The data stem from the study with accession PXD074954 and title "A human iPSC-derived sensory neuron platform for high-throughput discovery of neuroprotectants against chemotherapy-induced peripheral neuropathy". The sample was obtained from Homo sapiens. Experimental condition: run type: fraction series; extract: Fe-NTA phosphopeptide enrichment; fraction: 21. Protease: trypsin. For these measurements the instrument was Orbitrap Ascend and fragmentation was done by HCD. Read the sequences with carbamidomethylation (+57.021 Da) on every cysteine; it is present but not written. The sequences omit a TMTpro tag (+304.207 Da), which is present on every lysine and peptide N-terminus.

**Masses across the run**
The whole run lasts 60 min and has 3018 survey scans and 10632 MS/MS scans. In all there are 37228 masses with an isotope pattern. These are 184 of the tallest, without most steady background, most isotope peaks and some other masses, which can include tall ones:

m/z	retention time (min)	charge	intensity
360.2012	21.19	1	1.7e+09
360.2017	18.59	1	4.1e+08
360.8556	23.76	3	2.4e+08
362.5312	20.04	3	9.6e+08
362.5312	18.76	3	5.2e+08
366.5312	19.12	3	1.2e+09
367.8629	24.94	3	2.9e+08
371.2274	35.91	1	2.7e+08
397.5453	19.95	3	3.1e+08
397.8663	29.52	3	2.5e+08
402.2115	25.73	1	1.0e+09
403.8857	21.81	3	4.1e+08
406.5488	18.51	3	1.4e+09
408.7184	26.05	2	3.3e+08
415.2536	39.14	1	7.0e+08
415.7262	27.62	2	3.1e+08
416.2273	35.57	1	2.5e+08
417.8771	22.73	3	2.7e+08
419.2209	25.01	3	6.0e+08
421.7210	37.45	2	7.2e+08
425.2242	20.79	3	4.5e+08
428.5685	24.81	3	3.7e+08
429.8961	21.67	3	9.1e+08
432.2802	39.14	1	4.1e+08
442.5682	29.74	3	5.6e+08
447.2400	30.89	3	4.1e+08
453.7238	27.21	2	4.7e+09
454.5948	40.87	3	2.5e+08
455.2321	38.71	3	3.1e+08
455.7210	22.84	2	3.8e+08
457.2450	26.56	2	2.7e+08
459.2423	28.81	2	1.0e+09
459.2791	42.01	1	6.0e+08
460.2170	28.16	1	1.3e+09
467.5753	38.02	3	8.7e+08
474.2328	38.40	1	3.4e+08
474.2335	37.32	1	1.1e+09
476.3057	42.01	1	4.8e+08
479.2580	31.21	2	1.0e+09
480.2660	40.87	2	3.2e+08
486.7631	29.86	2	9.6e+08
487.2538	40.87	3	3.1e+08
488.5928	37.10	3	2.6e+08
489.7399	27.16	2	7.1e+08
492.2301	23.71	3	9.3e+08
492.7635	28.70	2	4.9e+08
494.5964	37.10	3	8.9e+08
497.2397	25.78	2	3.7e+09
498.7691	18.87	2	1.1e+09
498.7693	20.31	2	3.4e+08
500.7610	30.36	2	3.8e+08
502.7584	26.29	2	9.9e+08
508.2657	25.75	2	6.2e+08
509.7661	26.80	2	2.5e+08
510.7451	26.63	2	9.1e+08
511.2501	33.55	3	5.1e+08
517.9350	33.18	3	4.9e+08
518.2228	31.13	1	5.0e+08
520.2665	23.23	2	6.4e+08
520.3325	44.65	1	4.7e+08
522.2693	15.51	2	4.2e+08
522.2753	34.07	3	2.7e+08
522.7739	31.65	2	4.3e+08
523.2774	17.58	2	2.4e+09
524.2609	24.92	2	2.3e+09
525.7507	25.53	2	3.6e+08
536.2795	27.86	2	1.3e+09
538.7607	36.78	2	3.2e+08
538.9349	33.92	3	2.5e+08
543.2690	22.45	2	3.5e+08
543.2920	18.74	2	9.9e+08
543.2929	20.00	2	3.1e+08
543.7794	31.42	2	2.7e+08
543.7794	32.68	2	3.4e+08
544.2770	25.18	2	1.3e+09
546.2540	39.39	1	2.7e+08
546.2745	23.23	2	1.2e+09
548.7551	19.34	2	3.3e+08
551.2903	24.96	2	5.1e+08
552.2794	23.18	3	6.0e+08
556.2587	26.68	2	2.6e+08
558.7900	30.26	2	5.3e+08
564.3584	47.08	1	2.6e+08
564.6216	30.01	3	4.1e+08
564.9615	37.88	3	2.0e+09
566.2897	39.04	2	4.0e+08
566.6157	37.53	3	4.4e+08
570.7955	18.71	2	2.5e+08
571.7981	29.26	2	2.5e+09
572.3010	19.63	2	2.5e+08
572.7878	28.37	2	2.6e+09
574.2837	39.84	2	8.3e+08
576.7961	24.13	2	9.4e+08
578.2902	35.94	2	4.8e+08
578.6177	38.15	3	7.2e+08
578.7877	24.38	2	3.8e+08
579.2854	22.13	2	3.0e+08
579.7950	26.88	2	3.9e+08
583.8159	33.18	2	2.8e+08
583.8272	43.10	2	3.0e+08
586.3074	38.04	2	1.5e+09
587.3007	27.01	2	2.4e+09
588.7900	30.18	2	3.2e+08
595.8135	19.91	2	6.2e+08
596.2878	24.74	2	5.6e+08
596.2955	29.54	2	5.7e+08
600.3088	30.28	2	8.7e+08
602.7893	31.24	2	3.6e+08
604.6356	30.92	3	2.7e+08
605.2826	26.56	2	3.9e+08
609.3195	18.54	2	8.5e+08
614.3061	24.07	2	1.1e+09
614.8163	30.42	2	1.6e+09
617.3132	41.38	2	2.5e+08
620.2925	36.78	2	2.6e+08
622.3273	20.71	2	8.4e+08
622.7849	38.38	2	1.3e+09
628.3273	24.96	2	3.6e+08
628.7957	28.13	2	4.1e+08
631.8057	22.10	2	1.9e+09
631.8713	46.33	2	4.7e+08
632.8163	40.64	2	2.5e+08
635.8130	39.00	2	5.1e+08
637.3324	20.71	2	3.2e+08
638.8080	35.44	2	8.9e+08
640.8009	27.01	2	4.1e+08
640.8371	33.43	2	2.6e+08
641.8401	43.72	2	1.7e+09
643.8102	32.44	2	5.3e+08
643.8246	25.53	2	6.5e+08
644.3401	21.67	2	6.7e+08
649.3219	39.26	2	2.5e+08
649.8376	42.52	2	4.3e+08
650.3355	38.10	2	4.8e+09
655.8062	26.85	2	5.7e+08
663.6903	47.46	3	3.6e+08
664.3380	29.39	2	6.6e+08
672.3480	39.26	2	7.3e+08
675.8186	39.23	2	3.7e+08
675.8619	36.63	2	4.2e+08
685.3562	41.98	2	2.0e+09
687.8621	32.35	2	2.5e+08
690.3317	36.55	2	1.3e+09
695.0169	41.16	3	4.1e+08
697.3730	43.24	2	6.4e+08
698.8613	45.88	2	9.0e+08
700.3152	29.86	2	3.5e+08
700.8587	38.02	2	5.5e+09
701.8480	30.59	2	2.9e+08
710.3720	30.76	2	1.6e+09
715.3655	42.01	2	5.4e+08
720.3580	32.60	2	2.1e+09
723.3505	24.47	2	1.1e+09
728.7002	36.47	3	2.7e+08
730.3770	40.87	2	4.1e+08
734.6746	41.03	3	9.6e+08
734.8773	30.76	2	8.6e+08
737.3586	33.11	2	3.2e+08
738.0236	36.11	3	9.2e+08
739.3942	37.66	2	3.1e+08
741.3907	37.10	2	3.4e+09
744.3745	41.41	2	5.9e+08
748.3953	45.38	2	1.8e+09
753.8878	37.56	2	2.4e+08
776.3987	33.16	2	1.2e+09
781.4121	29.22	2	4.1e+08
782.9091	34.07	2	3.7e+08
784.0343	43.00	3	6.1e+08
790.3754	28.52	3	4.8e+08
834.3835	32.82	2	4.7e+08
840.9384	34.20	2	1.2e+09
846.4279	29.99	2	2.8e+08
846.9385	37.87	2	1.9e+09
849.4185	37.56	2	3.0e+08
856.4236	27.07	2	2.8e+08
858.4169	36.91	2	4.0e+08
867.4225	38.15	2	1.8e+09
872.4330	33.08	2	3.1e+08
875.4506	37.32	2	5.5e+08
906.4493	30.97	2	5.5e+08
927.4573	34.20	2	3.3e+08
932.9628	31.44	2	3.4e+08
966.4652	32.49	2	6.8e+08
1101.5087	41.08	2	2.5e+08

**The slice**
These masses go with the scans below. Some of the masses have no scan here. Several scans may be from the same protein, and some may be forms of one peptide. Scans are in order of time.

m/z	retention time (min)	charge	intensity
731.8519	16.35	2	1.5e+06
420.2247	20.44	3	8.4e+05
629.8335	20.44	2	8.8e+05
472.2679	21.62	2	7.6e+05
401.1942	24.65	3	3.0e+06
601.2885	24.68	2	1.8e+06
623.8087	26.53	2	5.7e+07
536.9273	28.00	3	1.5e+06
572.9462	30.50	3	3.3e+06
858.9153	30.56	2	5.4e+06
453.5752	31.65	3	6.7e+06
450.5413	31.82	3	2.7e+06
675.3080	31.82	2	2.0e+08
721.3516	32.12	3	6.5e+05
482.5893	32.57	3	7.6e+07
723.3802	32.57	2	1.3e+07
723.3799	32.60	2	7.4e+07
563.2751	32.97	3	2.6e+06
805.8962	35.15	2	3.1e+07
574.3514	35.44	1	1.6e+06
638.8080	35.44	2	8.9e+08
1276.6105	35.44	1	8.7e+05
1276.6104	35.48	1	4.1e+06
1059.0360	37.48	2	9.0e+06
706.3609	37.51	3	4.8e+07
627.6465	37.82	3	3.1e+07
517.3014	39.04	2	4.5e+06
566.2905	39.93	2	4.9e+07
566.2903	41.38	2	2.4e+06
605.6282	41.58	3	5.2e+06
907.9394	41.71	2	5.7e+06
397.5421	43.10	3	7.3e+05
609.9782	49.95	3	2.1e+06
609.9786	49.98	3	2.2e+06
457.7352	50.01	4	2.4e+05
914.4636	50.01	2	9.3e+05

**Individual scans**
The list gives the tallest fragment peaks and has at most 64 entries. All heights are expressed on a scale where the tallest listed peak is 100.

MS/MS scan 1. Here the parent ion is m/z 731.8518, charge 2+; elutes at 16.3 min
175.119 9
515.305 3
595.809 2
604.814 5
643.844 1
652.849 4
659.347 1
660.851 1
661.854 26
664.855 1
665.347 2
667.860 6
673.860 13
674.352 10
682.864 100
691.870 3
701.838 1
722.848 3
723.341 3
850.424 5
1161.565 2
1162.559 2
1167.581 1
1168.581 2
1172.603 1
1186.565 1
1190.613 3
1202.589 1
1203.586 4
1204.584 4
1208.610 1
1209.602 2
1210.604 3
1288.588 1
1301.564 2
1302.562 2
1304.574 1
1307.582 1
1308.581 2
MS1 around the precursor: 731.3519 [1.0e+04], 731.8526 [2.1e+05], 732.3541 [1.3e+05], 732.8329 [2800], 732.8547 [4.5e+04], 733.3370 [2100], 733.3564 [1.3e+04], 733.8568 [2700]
Fragment matches:
- 175.12: y1
- 515.31: y4
- 1288.59: b10
- 850.42: b7-H3PO4
- 1190.61: b10-H3PO4
- 595.81: b10-H3PO4(2+)
- 682.86: parent-H3PO4(2+)
- 722.85: parent-H2O(2+)
- 723.34: parent-NH3(2+)
First choice: GGSTSSS[Phospho]PSRR (0.40); or GGSTSS[Phospho]SPSRR (0.05); or GGSTS[Phospho]SSPSRR (0.05); or another sequence or form (0.50)

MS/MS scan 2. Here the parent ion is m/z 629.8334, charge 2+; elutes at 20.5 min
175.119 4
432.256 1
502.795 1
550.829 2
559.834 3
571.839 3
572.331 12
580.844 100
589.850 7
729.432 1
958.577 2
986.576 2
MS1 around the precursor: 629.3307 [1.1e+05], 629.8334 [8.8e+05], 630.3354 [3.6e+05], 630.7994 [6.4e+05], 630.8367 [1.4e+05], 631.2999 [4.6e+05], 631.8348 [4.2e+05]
Fragment matches:
- 175.12: y1
- 432.26: y4
- 729.43: b4-H3PO4
- 986.58: b7-H3PO4
- 580.84: parent-H3PO4(2+)
First choice: RQAS[Phospho]SAVR (0.85); or another sequence or form (0.15)

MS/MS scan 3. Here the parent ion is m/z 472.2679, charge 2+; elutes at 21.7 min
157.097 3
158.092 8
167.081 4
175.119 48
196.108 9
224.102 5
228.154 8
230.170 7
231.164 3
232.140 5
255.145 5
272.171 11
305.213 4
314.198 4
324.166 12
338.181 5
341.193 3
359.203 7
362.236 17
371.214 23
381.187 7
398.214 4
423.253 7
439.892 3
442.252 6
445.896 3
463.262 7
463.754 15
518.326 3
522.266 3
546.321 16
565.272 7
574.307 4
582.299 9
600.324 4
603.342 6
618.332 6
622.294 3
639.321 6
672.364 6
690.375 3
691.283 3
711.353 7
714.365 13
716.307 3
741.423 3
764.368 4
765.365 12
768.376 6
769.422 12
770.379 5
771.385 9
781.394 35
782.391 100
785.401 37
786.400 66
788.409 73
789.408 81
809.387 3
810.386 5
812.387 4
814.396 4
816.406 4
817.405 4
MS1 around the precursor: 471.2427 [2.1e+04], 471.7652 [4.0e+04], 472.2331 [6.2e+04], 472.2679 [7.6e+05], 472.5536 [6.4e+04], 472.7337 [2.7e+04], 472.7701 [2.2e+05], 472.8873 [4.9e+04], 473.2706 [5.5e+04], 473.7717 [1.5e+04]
Fragment matches:
- 175.12: y1
- 272.17: y2
- 341.19: y3
- 398.21: y4
- 582.30: y6
- 362.24: b1
- 546.32: b3
- 603.34: b4
- 672.36: b5
- 769.42: b6
- 158.09: y1-NH3
- 255.15: y2-NH3
- 324.17: y3-NH3
- 381.19: y4-NH3
- 565.27: y6-NH3
- 518.33: a3
- 741.42: a6
- 463.26: parent-H2O(2+)
- 463.75: parent-NH3(2+)
- 224.10: int. GS[Dehydrated]P
- 305.21: intact tag
First choice: GPSGS[Dehydrated]PR (0.90)

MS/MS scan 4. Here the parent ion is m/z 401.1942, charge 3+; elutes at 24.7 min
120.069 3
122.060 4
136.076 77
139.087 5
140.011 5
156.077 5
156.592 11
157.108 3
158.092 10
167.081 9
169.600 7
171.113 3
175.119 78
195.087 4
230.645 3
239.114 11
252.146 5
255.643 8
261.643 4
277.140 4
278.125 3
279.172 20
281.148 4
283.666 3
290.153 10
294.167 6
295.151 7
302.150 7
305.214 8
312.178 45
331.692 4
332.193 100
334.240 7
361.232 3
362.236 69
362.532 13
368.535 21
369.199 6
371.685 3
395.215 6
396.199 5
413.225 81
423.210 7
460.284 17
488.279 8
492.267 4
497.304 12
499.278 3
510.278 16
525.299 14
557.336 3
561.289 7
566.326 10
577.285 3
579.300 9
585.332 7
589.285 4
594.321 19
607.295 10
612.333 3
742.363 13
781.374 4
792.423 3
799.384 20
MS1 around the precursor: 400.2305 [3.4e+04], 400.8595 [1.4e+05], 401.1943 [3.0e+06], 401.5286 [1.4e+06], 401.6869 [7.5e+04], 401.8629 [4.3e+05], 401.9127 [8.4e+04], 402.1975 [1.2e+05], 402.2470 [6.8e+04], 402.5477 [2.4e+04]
Fragment matches:
- 175.12: y1
- 312.18: y2
- 156.59: y2(2+)
- 413.23: y3
- 510.28: y4
- 255.64: y4(2+)
- 362.24: b1
- 525.30: b2
- 157.11: y1-H2O
- 158.09: y1-NH3
- 294.17: y2-H2O
- 295.15: y2-NH3
- 395.22: y3-H2O
- 396.20: y3-NH3
- 492.27: y4-H2O
- 579.30: y5-H3PO4
- 290.15: y5-H3PO4(2+)
- 742.36: y6-H3PO4
- 371.69: y6-H3PO4(2+)
- 594.32: b3-H3PO4
- 792.42: b5-H3PO4
- 334.24: a1
- 497.30: a2
- 368.54: parent-H3PO4(3+)
- 239.11: int. TH
- 136.08: immonium Y
- 305.21: intact tag
First choice: GYS[Phospho]PTHR (0.99)

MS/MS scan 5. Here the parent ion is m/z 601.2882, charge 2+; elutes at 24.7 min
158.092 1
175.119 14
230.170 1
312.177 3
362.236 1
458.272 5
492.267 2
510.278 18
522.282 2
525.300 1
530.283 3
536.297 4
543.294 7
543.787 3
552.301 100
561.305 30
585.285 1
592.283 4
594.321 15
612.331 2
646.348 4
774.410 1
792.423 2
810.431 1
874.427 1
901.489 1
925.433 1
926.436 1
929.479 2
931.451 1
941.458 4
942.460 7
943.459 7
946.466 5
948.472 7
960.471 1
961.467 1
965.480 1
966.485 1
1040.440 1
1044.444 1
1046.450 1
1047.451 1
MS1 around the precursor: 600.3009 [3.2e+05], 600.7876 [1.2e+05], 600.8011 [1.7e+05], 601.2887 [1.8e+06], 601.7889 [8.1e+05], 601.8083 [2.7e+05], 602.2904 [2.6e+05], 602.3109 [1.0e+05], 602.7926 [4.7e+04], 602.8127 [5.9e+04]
The same neutral mass as scan 4, at another charge and at about the same time. Shared peaks include scan 4's b1, b2, y1, y2 and y4.
Fragment matches:
- 175.12: y1
- 312.18: y2
- 510.28: y4
- 362.24: b1
- 525.30: b2
- 158.09: y1-NH3
- 492.27: y4-H2O
- 594.32: b3-H3PO4
- 792.42: b5-H3PO4
- 929.48: b6-H3PO4
- 552.30: parent-H3PO4(2+)
- 592.28: parent-H2O(2+)
First choice: GYS[Phospho]PTHR (0.95)

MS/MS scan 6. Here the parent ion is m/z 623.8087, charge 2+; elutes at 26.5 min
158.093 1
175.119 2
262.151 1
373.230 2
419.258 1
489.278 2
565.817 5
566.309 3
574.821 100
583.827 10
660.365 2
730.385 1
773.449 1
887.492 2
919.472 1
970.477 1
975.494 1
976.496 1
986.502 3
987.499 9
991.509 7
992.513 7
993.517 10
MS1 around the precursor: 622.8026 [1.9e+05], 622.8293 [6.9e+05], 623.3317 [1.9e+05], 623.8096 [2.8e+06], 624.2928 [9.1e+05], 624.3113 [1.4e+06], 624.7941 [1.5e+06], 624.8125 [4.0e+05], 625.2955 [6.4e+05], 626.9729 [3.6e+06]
Fragment matches:
- 175.12: y1
- 262.15: y2
- 489.28: y4
- 419.26: b1
- 158.09: y1-NH3
- 730.39: y7-H3PO4
- 660.37: b4-H3PO4
- 773.45: b5-H3PO4
- 887.49: b6-H3PO4
- 574.82: parent-H3PO4(2+)
First choice: NTAS[Phospho]LNSR (0.65); or NT[Phospho]ASLNSR (0.35)

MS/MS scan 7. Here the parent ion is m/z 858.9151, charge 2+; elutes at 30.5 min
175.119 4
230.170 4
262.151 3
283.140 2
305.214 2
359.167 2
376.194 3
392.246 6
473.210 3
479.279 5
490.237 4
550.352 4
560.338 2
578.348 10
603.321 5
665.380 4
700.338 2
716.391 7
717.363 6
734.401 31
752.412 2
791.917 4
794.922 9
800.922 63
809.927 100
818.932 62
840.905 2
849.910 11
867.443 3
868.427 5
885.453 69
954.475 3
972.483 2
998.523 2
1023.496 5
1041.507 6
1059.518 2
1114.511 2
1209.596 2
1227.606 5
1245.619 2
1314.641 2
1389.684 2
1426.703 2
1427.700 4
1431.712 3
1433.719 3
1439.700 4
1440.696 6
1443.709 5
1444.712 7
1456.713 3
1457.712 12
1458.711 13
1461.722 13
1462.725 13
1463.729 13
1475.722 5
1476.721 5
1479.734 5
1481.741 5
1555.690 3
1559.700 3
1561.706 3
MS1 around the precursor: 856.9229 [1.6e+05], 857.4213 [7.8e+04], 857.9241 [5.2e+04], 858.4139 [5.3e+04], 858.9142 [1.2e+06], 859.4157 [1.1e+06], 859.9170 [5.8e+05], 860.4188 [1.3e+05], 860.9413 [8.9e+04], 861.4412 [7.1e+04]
Fragment matches:
- 175.12: y1
- 262.15: y2
- 376.19: y3
- 490.24: y4
- 603.32: y5
- 717.36: y6
- 885.45: y8
- 392.25: b1
- 479.28: b2
- 578.35: b3
- 665.38: b4
- 1114.51: b8
- 359.17: y3-NH3
- 473.21: y4-NH3
- 700.34: y6-NH3
- 867.44: y8-H2O
- 868.43: y8-NH3
- 954.48: y9-H3PO4
- 1041.51: y10-H3PO4
- 560.34: b3-H2O
- 734.40: b5-H3PO4
- 550.35: a3
- 809.93: parent-H3PO4(2+)
- 849.91: parent-H2O(2+)
- 283.14: int. PAN
- 305.21: intact tag
First choice: SSVSS[Phospho]PANINNSR (0.95)

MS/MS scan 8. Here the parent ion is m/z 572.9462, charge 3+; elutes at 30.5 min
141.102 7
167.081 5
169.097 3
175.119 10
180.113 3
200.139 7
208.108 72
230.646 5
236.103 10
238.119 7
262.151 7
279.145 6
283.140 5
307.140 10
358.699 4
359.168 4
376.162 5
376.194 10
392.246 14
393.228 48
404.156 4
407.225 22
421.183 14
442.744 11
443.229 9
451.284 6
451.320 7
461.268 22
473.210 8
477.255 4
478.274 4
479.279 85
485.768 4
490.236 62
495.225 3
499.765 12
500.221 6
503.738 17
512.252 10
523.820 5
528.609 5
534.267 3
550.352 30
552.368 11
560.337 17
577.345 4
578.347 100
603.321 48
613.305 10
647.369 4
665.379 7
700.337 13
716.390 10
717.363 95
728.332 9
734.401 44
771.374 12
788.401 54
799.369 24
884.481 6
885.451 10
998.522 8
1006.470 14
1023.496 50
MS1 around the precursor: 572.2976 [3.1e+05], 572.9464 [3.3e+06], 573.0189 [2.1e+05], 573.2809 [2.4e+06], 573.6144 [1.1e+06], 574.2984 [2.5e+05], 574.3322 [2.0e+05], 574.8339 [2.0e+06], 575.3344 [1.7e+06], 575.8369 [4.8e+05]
Same neutral mass as scan 7, at another charge and at about the same time. Shared peaks include that scan's b4, y1, y2, y3, y4, y5, y6 and y8.
Fragment matches:
- 175.12: y1
- 262.15: y2
- 376.19: y3
- 490.24: y4
- 603.32: y5
- 717.36: y6
- 788.40: y7
- 885.45: y8
- 443.23: y8(2+)
- 392.25: b1
- 479.28: b2
- 578.35: b3
- 665.38: b4
- 359.17: y3-NH3
- 473.21: y4-NH3
- 700.34: y6-NH3
- 771.37: y7-NH3
- 461.27: b2-H2O
- 560.34: b3-H2O
- 647.37: b4-H2O
- 734.40: b5-H3PO4
- 451.28: a2
- 550.35: a3
- 141.10: int. PA-CO
- 169.10: int. PA
- 283.14: int. PAN
First choice: SSVSS[Phospho]PANINNSR (0.98)

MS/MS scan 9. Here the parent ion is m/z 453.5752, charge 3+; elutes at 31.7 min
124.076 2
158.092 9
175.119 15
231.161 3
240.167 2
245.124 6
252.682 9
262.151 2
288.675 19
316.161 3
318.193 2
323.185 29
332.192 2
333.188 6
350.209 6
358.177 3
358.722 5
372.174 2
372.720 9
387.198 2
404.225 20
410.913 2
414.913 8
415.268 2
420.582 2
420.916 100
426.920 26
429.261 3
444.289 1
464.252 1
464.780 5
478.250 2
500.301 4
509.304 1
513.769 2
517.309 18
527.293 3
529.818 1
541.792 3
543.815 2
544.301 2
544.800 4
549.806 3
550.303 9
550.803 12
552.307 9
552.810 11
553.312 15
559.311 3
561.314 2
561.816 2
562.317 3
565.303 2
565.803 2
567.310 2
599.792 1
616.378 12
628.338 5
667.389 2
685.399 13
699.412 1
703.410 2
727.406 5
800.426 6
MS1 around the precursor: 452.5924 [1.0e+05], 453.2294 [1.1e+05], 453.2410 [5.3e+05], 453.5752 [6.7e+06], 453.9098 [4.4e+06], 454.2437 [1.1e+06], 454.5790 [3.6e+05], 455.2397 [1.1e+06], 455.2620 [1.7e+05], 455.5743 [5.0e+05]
Fragment matches:
- 175.12: y1
- 262.15: y2
- 333.19: y3
- 404.23: y4
- 517.31: y5
- 616.38: y6
- 231.16: b1(2+)
- 288.68: b2(2+)
- 372.17: b3(2+)
- 478.25: b5(2+)
- 513.77: b6(2+)
- 158.09: y1-NH3
- 245.12: y2-NH3
- 316.16: y3-NH3
- 387.20: y4-NH3
- 685.40: y7-H3PO4
- 800.43: y8-H3PO4
- 559.31: b2-NH3
- 323.19: b3-H3PO4(2+)
- 372.72: b4-H3PO4(2+)
- 429.26: b5-H3PO4(2+)
- 464.78: b6-H3PO4(2+)
- 500.30: b7-H3PO4(2+)
- 543.82: b8-H3PO4(2+)
- 420.92: parent-H3PO4(3+)
First choice: RDS[Phospho]VLAASR (0.99)

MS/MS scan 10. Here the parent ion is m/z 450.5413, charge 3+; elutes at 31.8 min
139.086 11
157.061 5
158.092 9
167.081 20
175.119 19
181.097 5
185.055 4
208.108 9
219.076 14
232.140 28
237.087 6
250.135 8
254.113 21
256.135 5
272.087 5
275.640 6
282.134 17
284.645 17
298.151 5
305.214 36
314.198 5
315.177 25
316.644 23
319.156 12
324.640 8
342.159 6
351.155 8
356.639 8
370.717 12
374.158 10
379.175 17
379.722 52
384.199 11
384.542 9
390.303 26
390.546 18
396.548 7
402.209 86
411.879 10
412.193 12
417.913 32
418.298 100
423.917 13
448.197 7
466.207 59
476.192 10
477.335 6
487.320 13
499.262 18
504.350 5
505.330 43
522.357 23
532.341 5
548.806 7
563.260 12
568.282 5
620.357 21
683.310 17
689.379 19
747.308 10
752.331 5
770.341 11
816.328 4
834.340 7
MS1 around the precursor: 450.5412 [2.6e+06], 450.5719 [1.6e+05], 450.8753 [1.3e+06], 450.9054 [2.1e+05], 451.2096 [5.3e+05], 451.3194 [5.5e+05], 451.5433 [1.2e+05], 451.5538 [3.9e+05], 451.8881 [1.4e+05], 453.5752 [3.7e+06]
Fragment matches:
- 175.12: y1
- 232.14: y2
- 379.18: y3
- 466.21: y4
- 563.26: y5
- 282.13: y5(2+)
- 418.30: b1
- 505.33: b2
- 620.36: b3
- 158.09: y1-NH3
- 315.18: y3-CH4SO
- 402.21: y4-CH4SO
- 448.20: y4-H2O
- 499.26: y5-CH4SO
- 250.14: y5-CH4SO(2+)
- 316.64: y6-H3PO4(2+)
- 747.31: y7-H3PO4
- 374.16: y7-H3PO4(2+)
- 834.34: y8-H3PO4
- 487.32: b2-H2O
- 689.38: b4-H3PO4
- 390.30: a1
- 477.34: a2
- 305.21: intact tag
First choice: LSDS[Phospho]PSM[Oxidation]GR (0.99)

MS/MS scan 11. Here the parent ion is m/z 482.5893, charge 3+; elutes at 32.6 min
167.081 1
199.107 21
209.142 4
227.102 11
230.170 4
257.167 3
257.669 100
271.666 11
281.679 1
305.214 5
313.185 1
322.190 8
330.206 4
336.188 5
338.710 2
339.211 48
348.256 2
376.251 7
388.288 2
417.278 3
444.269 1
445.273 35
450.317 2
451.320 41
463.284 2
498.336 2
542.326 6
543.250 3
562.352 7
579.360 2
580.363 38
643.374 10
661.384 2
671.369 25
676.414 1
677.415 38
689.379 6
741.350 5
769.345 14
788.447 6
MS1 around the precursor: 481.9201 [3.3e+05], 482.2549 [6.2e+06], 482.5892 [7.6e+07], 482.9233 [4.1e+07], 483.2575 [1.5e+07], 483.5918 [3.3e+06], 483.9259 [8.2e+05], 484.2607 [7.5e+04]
Fragment matches:
- 451.32: y1
- 580.36: y2
- 677.42: y3
- 339.21: y3(2+)
- 376.25: b1
- 543.25: b2
- 769.35: b4
- 562.35: y2-H2O
- 281.68: y2-H2O(2+)
- 330.21: y3-H2O(2+)
- 788.45: y4-H2O
- 445.27: b2-H3PO4
- 542.33: b3-H3PO4
- 671.37: b4-H3PO4
- 348.26: a1
- 741.35: a4
- 199.11: int. PE-CO
- 227.10: int. PE
- 305.21: intact tag
First choice: AS[Phospho]PEPEK (0.99)

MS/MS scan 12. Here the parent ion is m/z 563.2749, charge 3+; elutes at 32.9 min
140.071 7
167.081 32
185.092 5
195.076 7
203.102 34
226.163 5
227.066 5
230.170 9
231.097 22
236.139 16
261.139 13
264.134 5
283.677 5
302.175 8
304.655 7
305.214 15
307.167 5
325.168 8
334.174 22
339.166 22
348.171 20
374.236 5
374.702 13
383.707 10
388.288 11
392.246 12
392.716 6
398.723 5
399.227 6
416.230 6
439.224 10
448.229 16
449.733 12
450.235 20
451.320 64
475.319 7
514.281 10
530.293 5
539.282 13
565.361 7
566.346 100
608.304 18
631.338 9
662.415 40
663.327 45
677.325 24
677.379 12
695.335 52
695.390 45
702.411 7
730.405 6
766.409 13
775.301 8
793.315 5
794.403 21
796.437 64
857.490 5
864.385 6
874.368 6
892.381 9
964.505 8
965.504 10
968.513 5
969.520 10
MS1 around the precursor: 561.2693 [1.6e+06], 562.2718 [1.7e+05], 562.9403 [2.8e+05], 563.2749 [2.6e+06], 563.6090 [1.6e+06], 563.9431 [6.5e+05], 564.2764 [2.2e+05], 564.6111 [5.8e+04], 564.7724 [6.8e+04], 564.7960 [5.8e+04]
Fragment matches:
- 451.32: y1
- 226.16: y1(2+)
- 566.35: y2
- 283.68: y2(2+)
- 695.39: y3
- 796.44: y4
- 398.72: y4(2+)
- 392.25: b1
- 539.28: b2
- 793.32: b4
- 892.38: b5
- 677.38: y3-H2O
- 965.50: y6-NH3
- 608.30: b3-H3PO4
- 695.34: b4-H3PO4
- 775.30: b4-H2O
- 794.40: b5-H3PO4
- 874.37: b5-H2O
- 864.39: a5
- 203.10: int. TE-CO
- 231.10: int. TE
- 305.21: intact tag
First choice: SM[Oxidation]S[Phospho]SVTEDK (0.95)

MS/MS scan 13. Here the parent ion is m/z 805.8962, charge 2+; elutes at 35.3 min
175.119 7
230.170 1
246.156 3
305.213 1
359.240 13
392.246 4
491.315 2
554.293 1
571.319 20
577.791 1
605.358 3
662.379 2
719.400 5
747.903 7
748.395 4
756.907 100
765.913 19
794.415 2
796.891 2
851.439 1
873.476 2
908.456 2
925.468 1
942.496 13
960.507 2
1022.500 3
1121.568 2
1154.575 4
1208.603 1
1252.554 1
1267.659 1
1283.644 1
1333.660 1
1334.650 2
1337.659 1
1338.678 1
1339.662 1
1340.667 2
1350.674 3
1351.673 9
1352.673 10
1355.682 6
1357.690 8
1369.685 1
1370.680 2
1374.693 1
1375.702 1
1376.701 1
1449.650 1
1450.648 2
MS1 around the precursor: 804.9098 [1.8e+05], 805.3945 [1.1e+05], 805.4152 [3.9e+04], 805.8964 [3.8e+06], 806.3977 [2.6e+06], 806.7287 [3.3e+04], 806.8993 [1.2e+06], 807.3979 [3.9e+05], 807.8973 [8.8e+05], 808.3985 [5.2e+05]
Fragment matches:
- 175.12: y1
- 246.16: y2
- 359.24: y3
- 571.32: y5
- 392.25: b1
- 491.32: b2
- 605.36: b3
- 662.38: b4
- 719.40: b5
- 873.48: b7
- 1252.55: b10
- 554.29: y5-NH3
- 794.42: y8-H3PO4
- 851.44: y9-H3PO4
- 908.46: y10-H3PO4
- 1022.50: y11-H3PO4
- 1121.57: y12-H3PO4
- 942.50: b8-H3PO4
- 1154.58: b10-H3PO4
- 1267.66: b11-H3PO4
- 756.91: parent-H3PO4(2+)
- 796.89: parent-H2O(2+)
- 305.21: intact tag
First choice: SVNGGPGS[Phospho]PDLAR (0.99)

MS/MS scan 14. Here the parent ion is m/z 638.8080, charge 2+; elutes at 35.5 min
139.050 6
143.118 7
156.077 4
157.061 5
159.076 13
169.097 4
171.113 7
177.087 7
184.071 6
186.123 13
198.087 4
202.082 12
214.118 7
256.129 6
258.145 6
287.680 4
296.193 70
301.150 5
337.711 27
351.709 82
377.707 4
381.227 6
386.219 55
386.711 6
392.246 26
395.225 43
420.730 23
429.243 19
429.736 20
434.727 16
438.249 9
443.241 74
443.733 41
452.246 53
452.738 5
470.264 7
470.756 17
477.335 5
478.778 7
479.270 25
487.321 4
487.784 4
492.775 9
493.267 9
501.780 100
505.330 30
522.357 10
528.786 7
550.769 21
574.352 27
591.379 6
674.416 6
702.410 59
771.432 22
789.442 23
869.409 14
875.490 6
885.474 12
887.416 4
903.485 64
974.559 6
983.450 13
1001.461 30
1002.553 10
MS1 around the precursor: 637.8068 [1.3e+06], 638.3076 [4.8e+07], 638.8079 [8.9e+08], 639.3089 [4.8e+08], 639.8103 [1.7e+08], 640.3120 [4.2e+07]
Fragment matches:
- 177.09: y2
- 392.25: b1
- 505.33: b2
- 887.42: b5
- 1001.46: b6
- 159.08: y2-H2O
- 258.15: y3-H2O
- 487.32: b2-H2O
- 574.35: b3-H3PO4
- 702.41: b4-H3PO4
- 789.44: b5-H3PO4
- 869.41: b5-H2O
- 903.49: b6-H3PO4
- 983.45: b6-H2O
- 1002.55: b7-H3PO4
- 477.34: a2
- 301.15: int. SNV
First choice: SLS[Phospho]QSNVAS (0.99)

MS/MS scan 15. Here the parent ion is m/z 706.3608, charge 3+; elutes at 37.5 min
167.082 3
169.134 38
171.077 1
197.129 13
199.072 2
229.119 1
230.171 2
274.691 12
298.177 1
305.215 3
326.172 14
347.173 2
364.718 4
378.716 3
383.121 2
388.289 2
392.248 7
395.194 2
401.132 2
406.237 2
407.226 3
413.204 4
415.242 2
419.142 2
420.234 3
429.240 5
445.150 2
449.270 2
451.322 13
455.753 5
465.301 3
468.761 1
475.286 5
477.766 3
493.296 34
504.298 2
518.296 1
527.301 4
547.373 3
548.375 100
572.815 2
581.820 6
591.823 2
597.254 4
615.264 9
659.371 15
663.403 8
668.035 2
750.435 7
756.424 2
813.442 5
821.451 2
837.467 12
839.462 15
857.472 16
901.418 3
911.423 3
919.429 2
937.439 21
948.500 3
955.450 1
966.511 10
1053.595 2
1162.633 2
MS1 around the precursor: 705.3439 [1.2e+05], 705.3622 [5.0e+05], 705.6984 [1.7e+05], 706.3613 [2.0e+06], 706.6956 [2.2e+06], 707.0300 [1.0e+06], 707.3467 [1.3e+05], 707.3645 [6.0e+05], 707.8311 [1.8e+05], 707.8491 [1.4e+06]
Fragment matches:
- 451.32: y1
- 548.38: y2
- 274.69: y2(2+)
- 663.40: y3
- 750.44: y4
- 837.47: y5
- 966.51: y6
- 1162.63: y8
- 581.82: y8(2+)
- 392.25: b1
- 493.30: b2
- 955.45: b6
- 948.50: y6-H2O
- 572.82: y8-H2O(2+)
- 475.29: b2-H2O
- 659.37: b4-H3PO4
- 756.42: b5-H3PO4
- 857.47: b6-H3PO4
- 937.44: b6-H2O
- 1053.60: b8-H3PO4
- 465.30: a2
- 169.13: int. PV-CO
- 197.13: int. PV
- 229.12: int. VE
- 298.18: int. TPV
- 326.17: int. PVE
- 413.20: int. PVES
- 419.14: int. ESSD
- 615.26: int. PVESSD
- 305.22: intact tag
First choice: STPS[Phospho]PTPVESSDPK (0.98)

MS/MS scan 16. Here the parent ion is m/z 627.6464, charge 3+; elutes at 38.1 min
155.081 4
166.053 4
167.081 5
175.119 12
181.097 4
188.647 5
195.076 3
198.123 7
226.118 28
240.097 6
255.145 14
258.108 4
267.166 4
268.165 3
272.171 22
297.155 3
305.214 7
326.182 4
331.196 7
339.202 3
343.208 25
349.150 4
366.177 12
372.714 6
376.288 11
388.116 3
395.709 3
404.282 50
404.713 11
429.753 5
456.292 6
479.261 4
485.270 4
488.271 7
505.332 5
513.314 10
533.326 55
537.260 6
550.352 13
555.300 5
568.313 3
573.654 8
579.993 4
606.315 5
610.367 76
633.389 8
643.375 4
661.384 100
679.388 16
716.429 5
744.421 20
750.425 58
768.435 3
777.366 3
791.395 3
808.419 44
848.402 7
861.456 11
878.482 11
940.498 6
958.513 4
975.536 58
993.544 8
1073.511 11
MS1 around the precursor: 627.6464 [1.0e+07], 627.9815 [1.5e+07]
Fragment matches:
- 175.12: y1
- 272.17: y2
- 343.21: y3
- 456.29: y4
- 513.31: y5
- 610.37: y6
- 777.37: y7
- 848.40: y8
- 1073.51: y10
- 537.26: y10(2+)
- 404.28: b1
- 533.33: b2
- 661.38: b3
- 808.42: b4
- 255.15: y2-NH3
- 326.18: y3-NH3
- 679.39: y7-H3PO4
- 750.43: y8-H3PO4
- 878.48: y9-H3PO4
- 975.54: y10-H3PO4
- 488.27: y10-H3PO4(2+)
- 643.38: b3-H2O
- 744.42: b4-CH4SO
- 791.40: b4-NH3
- 376.29: a1
- 505.33: a2
- 633.39: a3
- 606.32: parent-CH4SO(3+)
- 155.08: int. PG
- 198.12: int. PQ-CO
- 226.12: int. PQ
- 240.10: int. EQ-H2O
- 258.11: int. EQ
- 268.17: int. PGL
- 297.16: int. PQA
- 339.20: int. PGLA
- 305.21: intact tag
First choice: VEQM[Oxidation]PQAS[Phospho]PGLAPR (0.99)

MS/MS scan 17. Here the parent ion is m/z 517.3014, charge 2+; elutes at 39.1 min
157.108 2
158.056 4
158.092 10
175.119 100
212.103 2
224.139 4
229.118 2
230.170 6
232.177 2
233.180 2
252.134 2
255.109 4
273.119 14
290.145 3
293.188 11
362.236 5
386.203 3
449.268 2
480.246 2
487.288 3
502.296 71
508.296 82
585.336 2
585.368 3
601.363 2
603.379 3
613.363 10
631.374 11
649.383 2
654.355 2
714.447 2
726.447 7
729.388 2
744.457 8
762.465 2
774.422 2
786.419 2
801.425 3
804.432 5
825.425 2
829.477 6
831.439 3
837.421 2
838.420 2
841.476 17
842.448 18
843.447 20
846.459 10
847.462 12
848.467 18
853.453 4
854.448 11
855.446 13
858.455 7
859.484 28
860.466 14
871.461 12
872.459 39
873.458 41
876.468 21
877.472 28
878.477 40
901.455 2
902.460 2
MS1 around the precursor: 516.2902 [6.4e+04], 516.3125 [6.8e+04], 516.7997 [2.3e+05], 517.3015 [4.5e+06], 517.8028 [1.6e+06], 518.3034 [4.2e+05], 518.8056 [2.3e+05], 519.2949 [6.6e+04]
Fragment matches:
- 175.12: y1
- 290.15: y2
- 585.34: y5
- 362.24: b1
- 449.27: b2
- 631.37: b4
- 744.46: b5
- 859.48: b6
- 157.11: y1-H2O
- 158.09: y1-NH3
- 273.12: y2-NH3
- 386.20: y3-NH3
- 654.36: y6-H2O
- 613.36: b4-H2O
- 726.45: b5-H2O
- 841.48: b6-H2O
- 603.38: a4
- 508.30: parent-H2O(2+)
First choice: GSS[Dehydrated]LLDR (0.45); or GSS[Dehydrated]ILDR (0.45)

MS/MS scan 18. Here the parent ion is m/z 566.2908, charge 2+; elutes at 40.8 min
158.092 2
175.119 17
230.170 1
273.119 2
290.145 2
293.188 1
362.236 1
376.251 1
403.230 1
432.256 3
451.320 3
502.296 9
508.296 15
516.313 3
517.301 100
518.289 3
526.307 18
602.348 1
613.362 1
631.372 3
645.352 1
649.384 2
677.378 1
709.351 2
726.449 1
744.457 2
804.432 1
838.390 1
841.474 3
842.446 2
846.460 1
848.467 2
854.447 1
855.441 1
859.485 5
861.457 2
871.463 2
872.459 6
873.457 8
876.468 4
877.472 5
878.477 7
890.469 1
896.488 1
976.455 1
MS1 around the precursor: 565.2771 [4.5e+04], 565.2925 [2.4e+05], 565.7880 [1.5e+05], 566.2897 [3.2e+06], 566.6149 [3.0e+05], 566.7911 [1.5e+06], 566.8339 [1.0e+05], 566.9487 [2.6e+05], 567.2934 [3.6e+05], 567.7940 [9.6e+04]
Fragment matches:
- 175.12: y1
- 290.15: y2
- 403.23: y3
- 516.31: y4
- 362.24: b1
- 158.09: y1-NH3
- 273.12: y2-NH3
- 518.29: b3-H3PO4
- 631.37: b4-H3PO4
- 744.46: b5-H3PO4
- 859.49: b6-H3PO4
- 517.30: parent-H3PO4(2+)
First choice: GSS[Phospho]LLDR (0.40); or GS[Phospho]SLLDR (0.25); or GS[Phospho]SILDR (0.25)

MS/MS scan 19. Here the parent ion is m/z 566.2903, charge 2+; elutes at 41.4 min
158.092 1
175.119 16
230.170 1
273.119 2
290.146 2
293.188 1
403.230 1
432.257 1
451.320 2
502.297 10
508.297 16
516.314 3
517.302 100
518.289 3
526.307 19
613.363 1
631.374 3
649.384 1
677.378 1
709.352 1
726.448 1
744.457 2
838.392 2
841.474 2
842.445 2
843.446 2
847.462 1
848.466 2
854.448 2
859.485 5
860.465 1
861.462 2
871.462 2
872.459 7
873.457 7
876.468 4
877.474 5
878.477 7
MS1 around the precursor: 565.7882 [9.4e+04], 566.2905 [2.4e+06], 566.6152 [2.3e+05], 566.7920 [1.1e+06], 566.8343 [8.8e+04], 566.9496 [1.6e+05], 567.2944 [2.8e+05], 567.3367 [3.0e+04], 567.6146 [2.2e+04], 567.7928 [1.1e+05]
Fragment matches:
- 175.12: y1
- 290.15: y2
- 403.23: y3
- 516.31: y4
- 158.09: y1-NH3
- 273.12: y2-NH3
- 518.29: b3-H3PO4
- 631.37: b4-H3PO4
- 744.46: b5-H3PO4
- 859.49: b6-H3PO4
- 517.30: parent-H3PO4(2+)
First choice: GSS[Phospho]LLDR (0.35); or GSS[Phospho]ILDR (0.35); or GS[Phospho]SLLDR (0.25)

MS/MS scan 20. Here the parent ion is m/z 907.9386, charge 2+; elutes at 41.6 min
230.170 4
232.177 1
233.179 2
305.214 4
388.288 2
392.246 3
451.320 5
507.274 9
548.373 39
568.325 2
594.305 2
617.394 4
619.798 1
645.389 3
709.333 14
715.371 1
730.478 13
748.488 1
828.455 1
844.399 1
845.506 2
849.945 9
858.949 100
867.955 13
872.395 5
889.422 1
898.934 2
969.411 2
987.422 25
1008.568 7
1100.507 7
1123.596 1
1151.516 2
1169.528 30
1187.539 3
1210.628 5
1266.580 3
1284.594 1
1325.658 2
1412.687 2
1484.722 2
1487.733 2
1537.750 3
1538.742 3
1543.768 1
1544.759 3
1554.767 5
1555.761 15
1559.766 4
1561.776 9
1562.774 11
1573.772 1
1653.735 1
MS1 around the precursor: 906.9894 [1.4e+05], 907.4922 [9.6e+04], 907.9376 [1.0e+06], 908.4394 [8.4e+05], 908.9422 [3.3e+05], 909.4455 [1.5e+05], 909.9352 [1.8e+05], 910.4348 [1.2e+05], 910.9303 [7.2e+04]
Fragment matches:
- 451.32: y1
- 548.37: y2
- 715.37: y3
- 828.46: y4
- 392.25: b1
- 507.27: b2
- 594.31: b3
- 709.33: b4
- 872.40: b5
- 987.42: b6
- 1100.51: b7
- 617.39: y3-H3PO4
- 730.48: y4-H3PO4
- 845.51: y5-H3PO4
- 1008.57: y6-H3PO4
- 1123.60: y7-H3PO4
- 1210.63: y8-H3PO4
- 1325.66: y9-H3PO4
- 969.41: b6-H2O
- 1169.53: b8-H3PO4
- 1266.58: b9-H3PO4
- 844.40: a5
- 858.95: parent-H3PO4(2+)
- 898.93: parent-H2O(2+)
- 305.21: intact tag
First choice: SDSDYDLS[Phospho]PK (0.99)

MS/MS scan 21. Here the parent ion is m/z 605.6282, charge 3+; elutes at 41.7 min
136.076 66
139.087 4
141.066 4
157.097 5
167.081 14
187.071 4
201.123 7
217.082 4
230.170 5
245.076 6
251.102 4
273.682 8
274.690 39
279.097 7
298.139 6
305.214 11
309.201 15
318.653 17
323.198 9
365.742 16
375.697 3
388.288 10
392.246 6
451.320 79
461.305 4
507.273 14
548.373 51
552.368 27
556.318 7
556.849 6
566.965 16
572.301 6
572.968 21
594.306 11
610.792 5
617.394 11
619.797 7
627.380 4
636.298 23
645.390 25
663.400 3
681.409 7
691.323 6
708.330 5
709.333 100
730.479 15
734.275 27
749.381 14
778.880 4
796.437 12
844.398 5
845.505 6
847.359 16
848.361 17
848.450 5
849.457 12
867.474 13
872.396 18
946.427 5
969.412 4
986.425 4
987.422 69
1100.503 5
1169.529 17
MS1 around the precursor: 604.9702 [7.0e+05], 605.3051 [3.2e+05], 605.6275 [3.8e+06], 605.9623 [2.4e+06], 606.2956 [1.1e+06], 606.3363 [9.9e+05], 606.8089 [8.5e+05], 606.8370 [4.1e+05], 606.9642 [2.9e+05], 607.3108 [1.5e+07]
The same neutral mass as scan 20, at another charge and at about the same time. Recurring here: that scan's b2, b3, b4, b5, b6, b7, y1 and y2.
Fragment matches:
- 451.32: y1
- 548.37: y2
- 274.69: y2(2+)
- 392.25: b1
- 507.27: b2
- 594.31: b3
- 709.33: b4
- 872.40: b5
- 987.42: b6
- 1100.50: b7
- 617.39: y3-H3PO4
- 309.20: y3-H3PO4(2+)
- 730.48: y4-H3PO4
- 365.74: y4-H3PO4(2+)
- 845.51: y5-H3PO4
- 691.32: b4-H2O
- 969.41: b6-H2O
- 1169.53: b8-H3PO4
- 844.40: a5
- 572.97: parent-H3PO4(3+)
- 251.10: int. DY-CO
- 279.10: int. DY
- 136.08: immonium Y
- 305.21: intact tag
First choice: SDSDYDLS[Phospho]PK (0.99)

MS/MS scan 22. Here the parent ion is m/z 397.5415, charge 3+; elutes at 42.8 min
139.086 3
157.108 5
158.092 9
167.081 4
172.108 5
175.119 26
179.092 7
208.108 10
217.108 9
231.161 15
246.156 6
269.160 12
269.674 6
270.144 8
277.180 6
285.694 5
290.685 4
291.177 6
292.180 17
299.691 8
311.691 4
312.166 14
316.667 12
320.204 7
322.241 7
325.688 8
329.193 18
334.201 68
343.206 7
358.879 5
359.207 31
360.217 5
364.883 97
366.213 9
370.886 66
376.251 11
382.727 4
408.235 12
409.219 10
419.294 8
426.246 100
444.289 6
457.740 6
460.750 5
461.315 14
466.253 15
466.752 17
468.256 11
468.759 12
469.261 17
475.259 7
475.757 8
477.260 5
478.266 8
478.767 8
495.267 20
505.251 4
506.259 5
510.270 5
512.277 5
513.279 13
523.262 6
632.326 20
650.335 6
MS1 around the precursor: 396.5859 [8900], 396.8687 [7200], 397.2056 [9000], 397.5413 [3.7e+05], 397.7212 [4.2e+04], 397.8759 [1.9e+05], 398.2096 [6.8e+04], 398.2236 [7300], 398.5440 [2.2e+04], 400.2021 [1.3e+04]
Fragment matches:
- 175.12: y1
- 329.19: y3
- 426.25: y4
- 461.32: b1
- 231.16: b1(2+)
- 299.69: b2(2+)
- 157.11: y1-H2O
- 158.09: y1-NH3
- 312.17: y3-NH3
- 408.24: y4-H2O
- 409.22: y4-NH3
- 495.27: y5-H3PO4
- 632.33: y6-H3PO4
- 316.67: y6-H3PO4(2+)
- 290.69: b2-H2O(2+)
- 291.18: b2-NH3(2+)
- 334.20: b3-H3PO4(2+)
- 382.73: b4-H3PO4(2+)
- 364.88: parent-H3PO4(3+)
First choice: RHS[Phospho]PPGR (0.99)

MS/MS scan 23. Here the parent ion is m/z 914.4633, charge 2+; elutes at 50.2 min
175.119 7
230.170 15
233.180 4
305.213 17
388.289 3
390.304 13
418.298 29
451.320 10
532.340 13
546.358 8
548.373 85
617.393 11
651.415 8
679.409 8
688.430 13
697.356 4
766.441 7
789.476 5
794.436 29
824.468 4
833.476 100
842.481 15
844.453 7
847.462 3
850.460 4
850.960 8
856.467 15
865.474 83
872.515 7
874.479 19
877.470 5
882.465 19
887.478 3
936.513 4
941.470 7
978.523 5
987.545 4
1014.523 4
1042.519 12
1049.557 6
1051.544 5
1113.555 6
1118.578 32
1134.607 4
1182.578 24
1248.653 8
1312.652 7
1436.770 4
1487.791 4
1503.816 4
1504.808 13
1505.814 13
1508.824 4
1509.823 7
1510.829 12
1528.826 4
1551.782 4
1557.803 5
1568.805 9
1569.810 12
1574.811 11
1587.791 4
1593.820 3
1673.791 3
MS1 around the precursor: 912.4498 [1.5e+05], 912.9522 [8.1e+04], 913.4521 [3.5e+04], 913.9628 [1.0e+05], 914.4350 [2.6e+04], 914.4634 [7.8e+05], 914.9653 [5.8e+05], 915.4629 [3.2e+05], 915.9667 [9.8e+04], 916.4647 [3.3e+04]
Fragment matches:
- 451.32: y1
- 548.37: y2
- 418.30: b1
- 532.34: b2
- 679.41: b3
- 794.44: b4
- 941.47: b5
- 1042.52: b6
- 1113.56: b7
- 617.39: y3-H3PO4
- 697.36: y3-H2O
- 688.43: y4-H3PO4
- 789.48: y5-H3PO4
- 936.51: y6-H3PO4
- 1051.54: y7-H3PO4
- 1312.65: y9-H3PO4
- 877.47: b5-CH4SO
- 978.52: b6-CH4SO
- 1049.56: b7-CH4SO
- 1182.58: b8-H3PO4
- 390.30: a1
- 651.42: a3
- 766.44: a4
- 1014.52: a6
- 865.47: parent-H3PO4(2+)
- 882.47: parent-CH4SO(2+)
- 305.21: intact tag
First choice: LNFDM[Oxidation]TAS[Phospho]PK (0.99)

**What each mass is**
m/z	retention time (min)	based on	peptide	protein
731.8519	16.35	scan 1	GGSTSSS[Phospho]PSRR (only a guess)	LBR, if the peptide is right
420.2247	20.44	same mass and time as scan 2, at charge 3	RQAS[Phospho]SAVR	FLG, a contaminant
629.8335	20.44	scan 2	RQAS[Phospho]SAVR	FLG, a contaminant
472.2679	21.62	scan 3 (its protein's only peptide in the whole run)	GPSGS[Dehydrated]PR	DYNC1LI2 (rests on one peptide)
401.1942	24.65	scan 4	GYS[Phospho]PTHR	FLG, a contaminant
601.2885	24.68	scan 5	GYS[Phospho]PTHR	FLG, a contaminant
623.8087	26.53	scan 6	NTAS[Phospho]LNSR (site uncertain)	KRIT1
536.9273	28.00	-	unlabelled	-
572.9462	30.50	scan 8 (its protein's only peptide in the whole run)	SSVSS[Phospho]PANINNSR	NR3C2 (rests on one peptide)
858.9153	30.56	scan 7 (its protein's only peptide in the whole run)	SSVSS[Phospho]PANINNSR	NR3C2 (rests on one peptide)
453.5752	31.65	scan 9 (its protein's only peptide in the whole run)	RDS[Phospho]VLAASR	ITPR1 (rests on one peptide)
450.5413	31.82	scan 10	LSDS[Phospho]PSM[Oxidation]GR	PCDH7
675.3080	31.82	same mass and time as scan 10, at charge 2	LSDS[Phospho]PSM[Oxidation]GR	PCDH7
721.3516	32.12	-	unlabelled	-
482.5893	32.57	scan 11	AS[Phospho]PEPEK	ZMYND8
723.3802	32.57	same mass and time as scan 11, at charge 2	AS[Phospho]PEPEK	ZMYND8
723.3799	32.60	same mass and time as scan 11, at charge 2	AS[Phospho]PEPEK	ZMYND8
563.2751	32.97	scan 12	SM[Oxidation]S[Phospho]SVTEDK	KRIT1
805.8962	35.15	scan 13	SVNGGPGS[Phospho]PDLAR	PCDH7
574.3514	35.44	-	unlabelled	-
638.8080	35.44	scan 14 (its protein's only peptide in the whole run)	SLS[Phospho]QSNVAS	ADCY2 (rests on one peptide)
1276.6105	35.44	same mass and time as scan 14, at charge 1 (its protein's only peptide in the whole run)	SLS[Phospho]QSNVAS	ADCY2 (rests on one peptide)
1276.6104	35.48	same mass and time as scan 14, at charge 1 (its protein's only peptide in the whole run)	SLS[Phospho]QSNVAS	ADCY2 (rests on one peptide)
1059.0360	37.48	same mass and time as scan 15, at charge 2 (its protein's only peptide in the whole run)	STPS[Phospho]PTPVESSDPK	ZNF358 (rests on one peptide)
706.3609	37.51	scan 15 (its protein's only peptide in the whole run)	STPS[Phospho]PTPVESSDPK	ZNF358 (rests on one peptide)
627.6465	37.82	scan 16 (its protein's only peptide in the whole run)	VEQM[Oxidation]PQAS[Phospho]PGLAPR	MICALL1 (rests on one peptide)
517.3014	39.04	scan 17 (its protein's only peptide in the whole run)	GSS[Dehydrated]LLDR (I or L uncertain)	TTC7B (or a close relative) (rests on one peptide)
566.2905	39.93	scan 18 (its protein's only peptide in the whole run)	GSS[Phospho]LLDR (site uncertain)	TTC7B (or a close relative) (rests on one peptide)
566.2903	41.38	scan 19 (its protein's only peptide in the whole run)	GSS[Phospho]LLDR (site uncertain)	TTC7B (or a close relative) (rests on one peptide)
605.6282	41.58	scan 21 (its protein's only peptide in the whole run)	SDSDYDLS[Phospho]PK	PDE4D (or a close relative) (rests on one peptide)
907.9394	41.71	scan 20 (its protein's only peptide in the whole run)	SDSDYDLS[Phospho]PK	PDE4D (or a close relative) (rests on one peptide)
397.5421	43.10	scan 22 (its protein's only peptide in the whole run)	RHS[Phospho]PPGR	PCNX3 (rests on one peptide)
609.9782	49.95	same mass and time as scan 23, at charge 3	LNFDM[Oxidation]TAS[Phospho]PK	ZMYND8
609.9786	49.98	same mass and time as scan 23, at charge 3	LNFDM[Oxidation]TAS[Phospho]PK	ZMYND8
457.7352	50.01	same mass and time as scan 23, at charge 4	LNFDM[Oxidation]TAS[Phospho]PK	ZMYND8
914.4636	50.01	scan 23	LNFDM[Oxidation]TAS[Phospho]PK	ZMYND8

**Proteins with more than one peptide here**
- Scans 2, 4 and 5: 2 peptides of Filaggrin (FLG, P20930), a common contaminant. These scans cover residues 163-169 and 1052-1059 of its 4061 residues.
- Scans 6 and 12: 2 peptides of Krev interaction trapped protein 1 (KRIT1, O00522). These scans cover residues 19-26 and 274-282 of its 736 residues.
- Scans 10 and 13: 2 peptides of Protocadherin-7 (PCDH7, O60245). These scans cover residues 971-979 and 982-994 of its 1069 residues.
- Scans 11 and 23: 2 peptides of MYND-type zinc finger-containing chromatin reader ZMYND8 (ZMYND8, Q9ULU4). These scans cover residues 399-408 and 667-673 of its 1186 residues.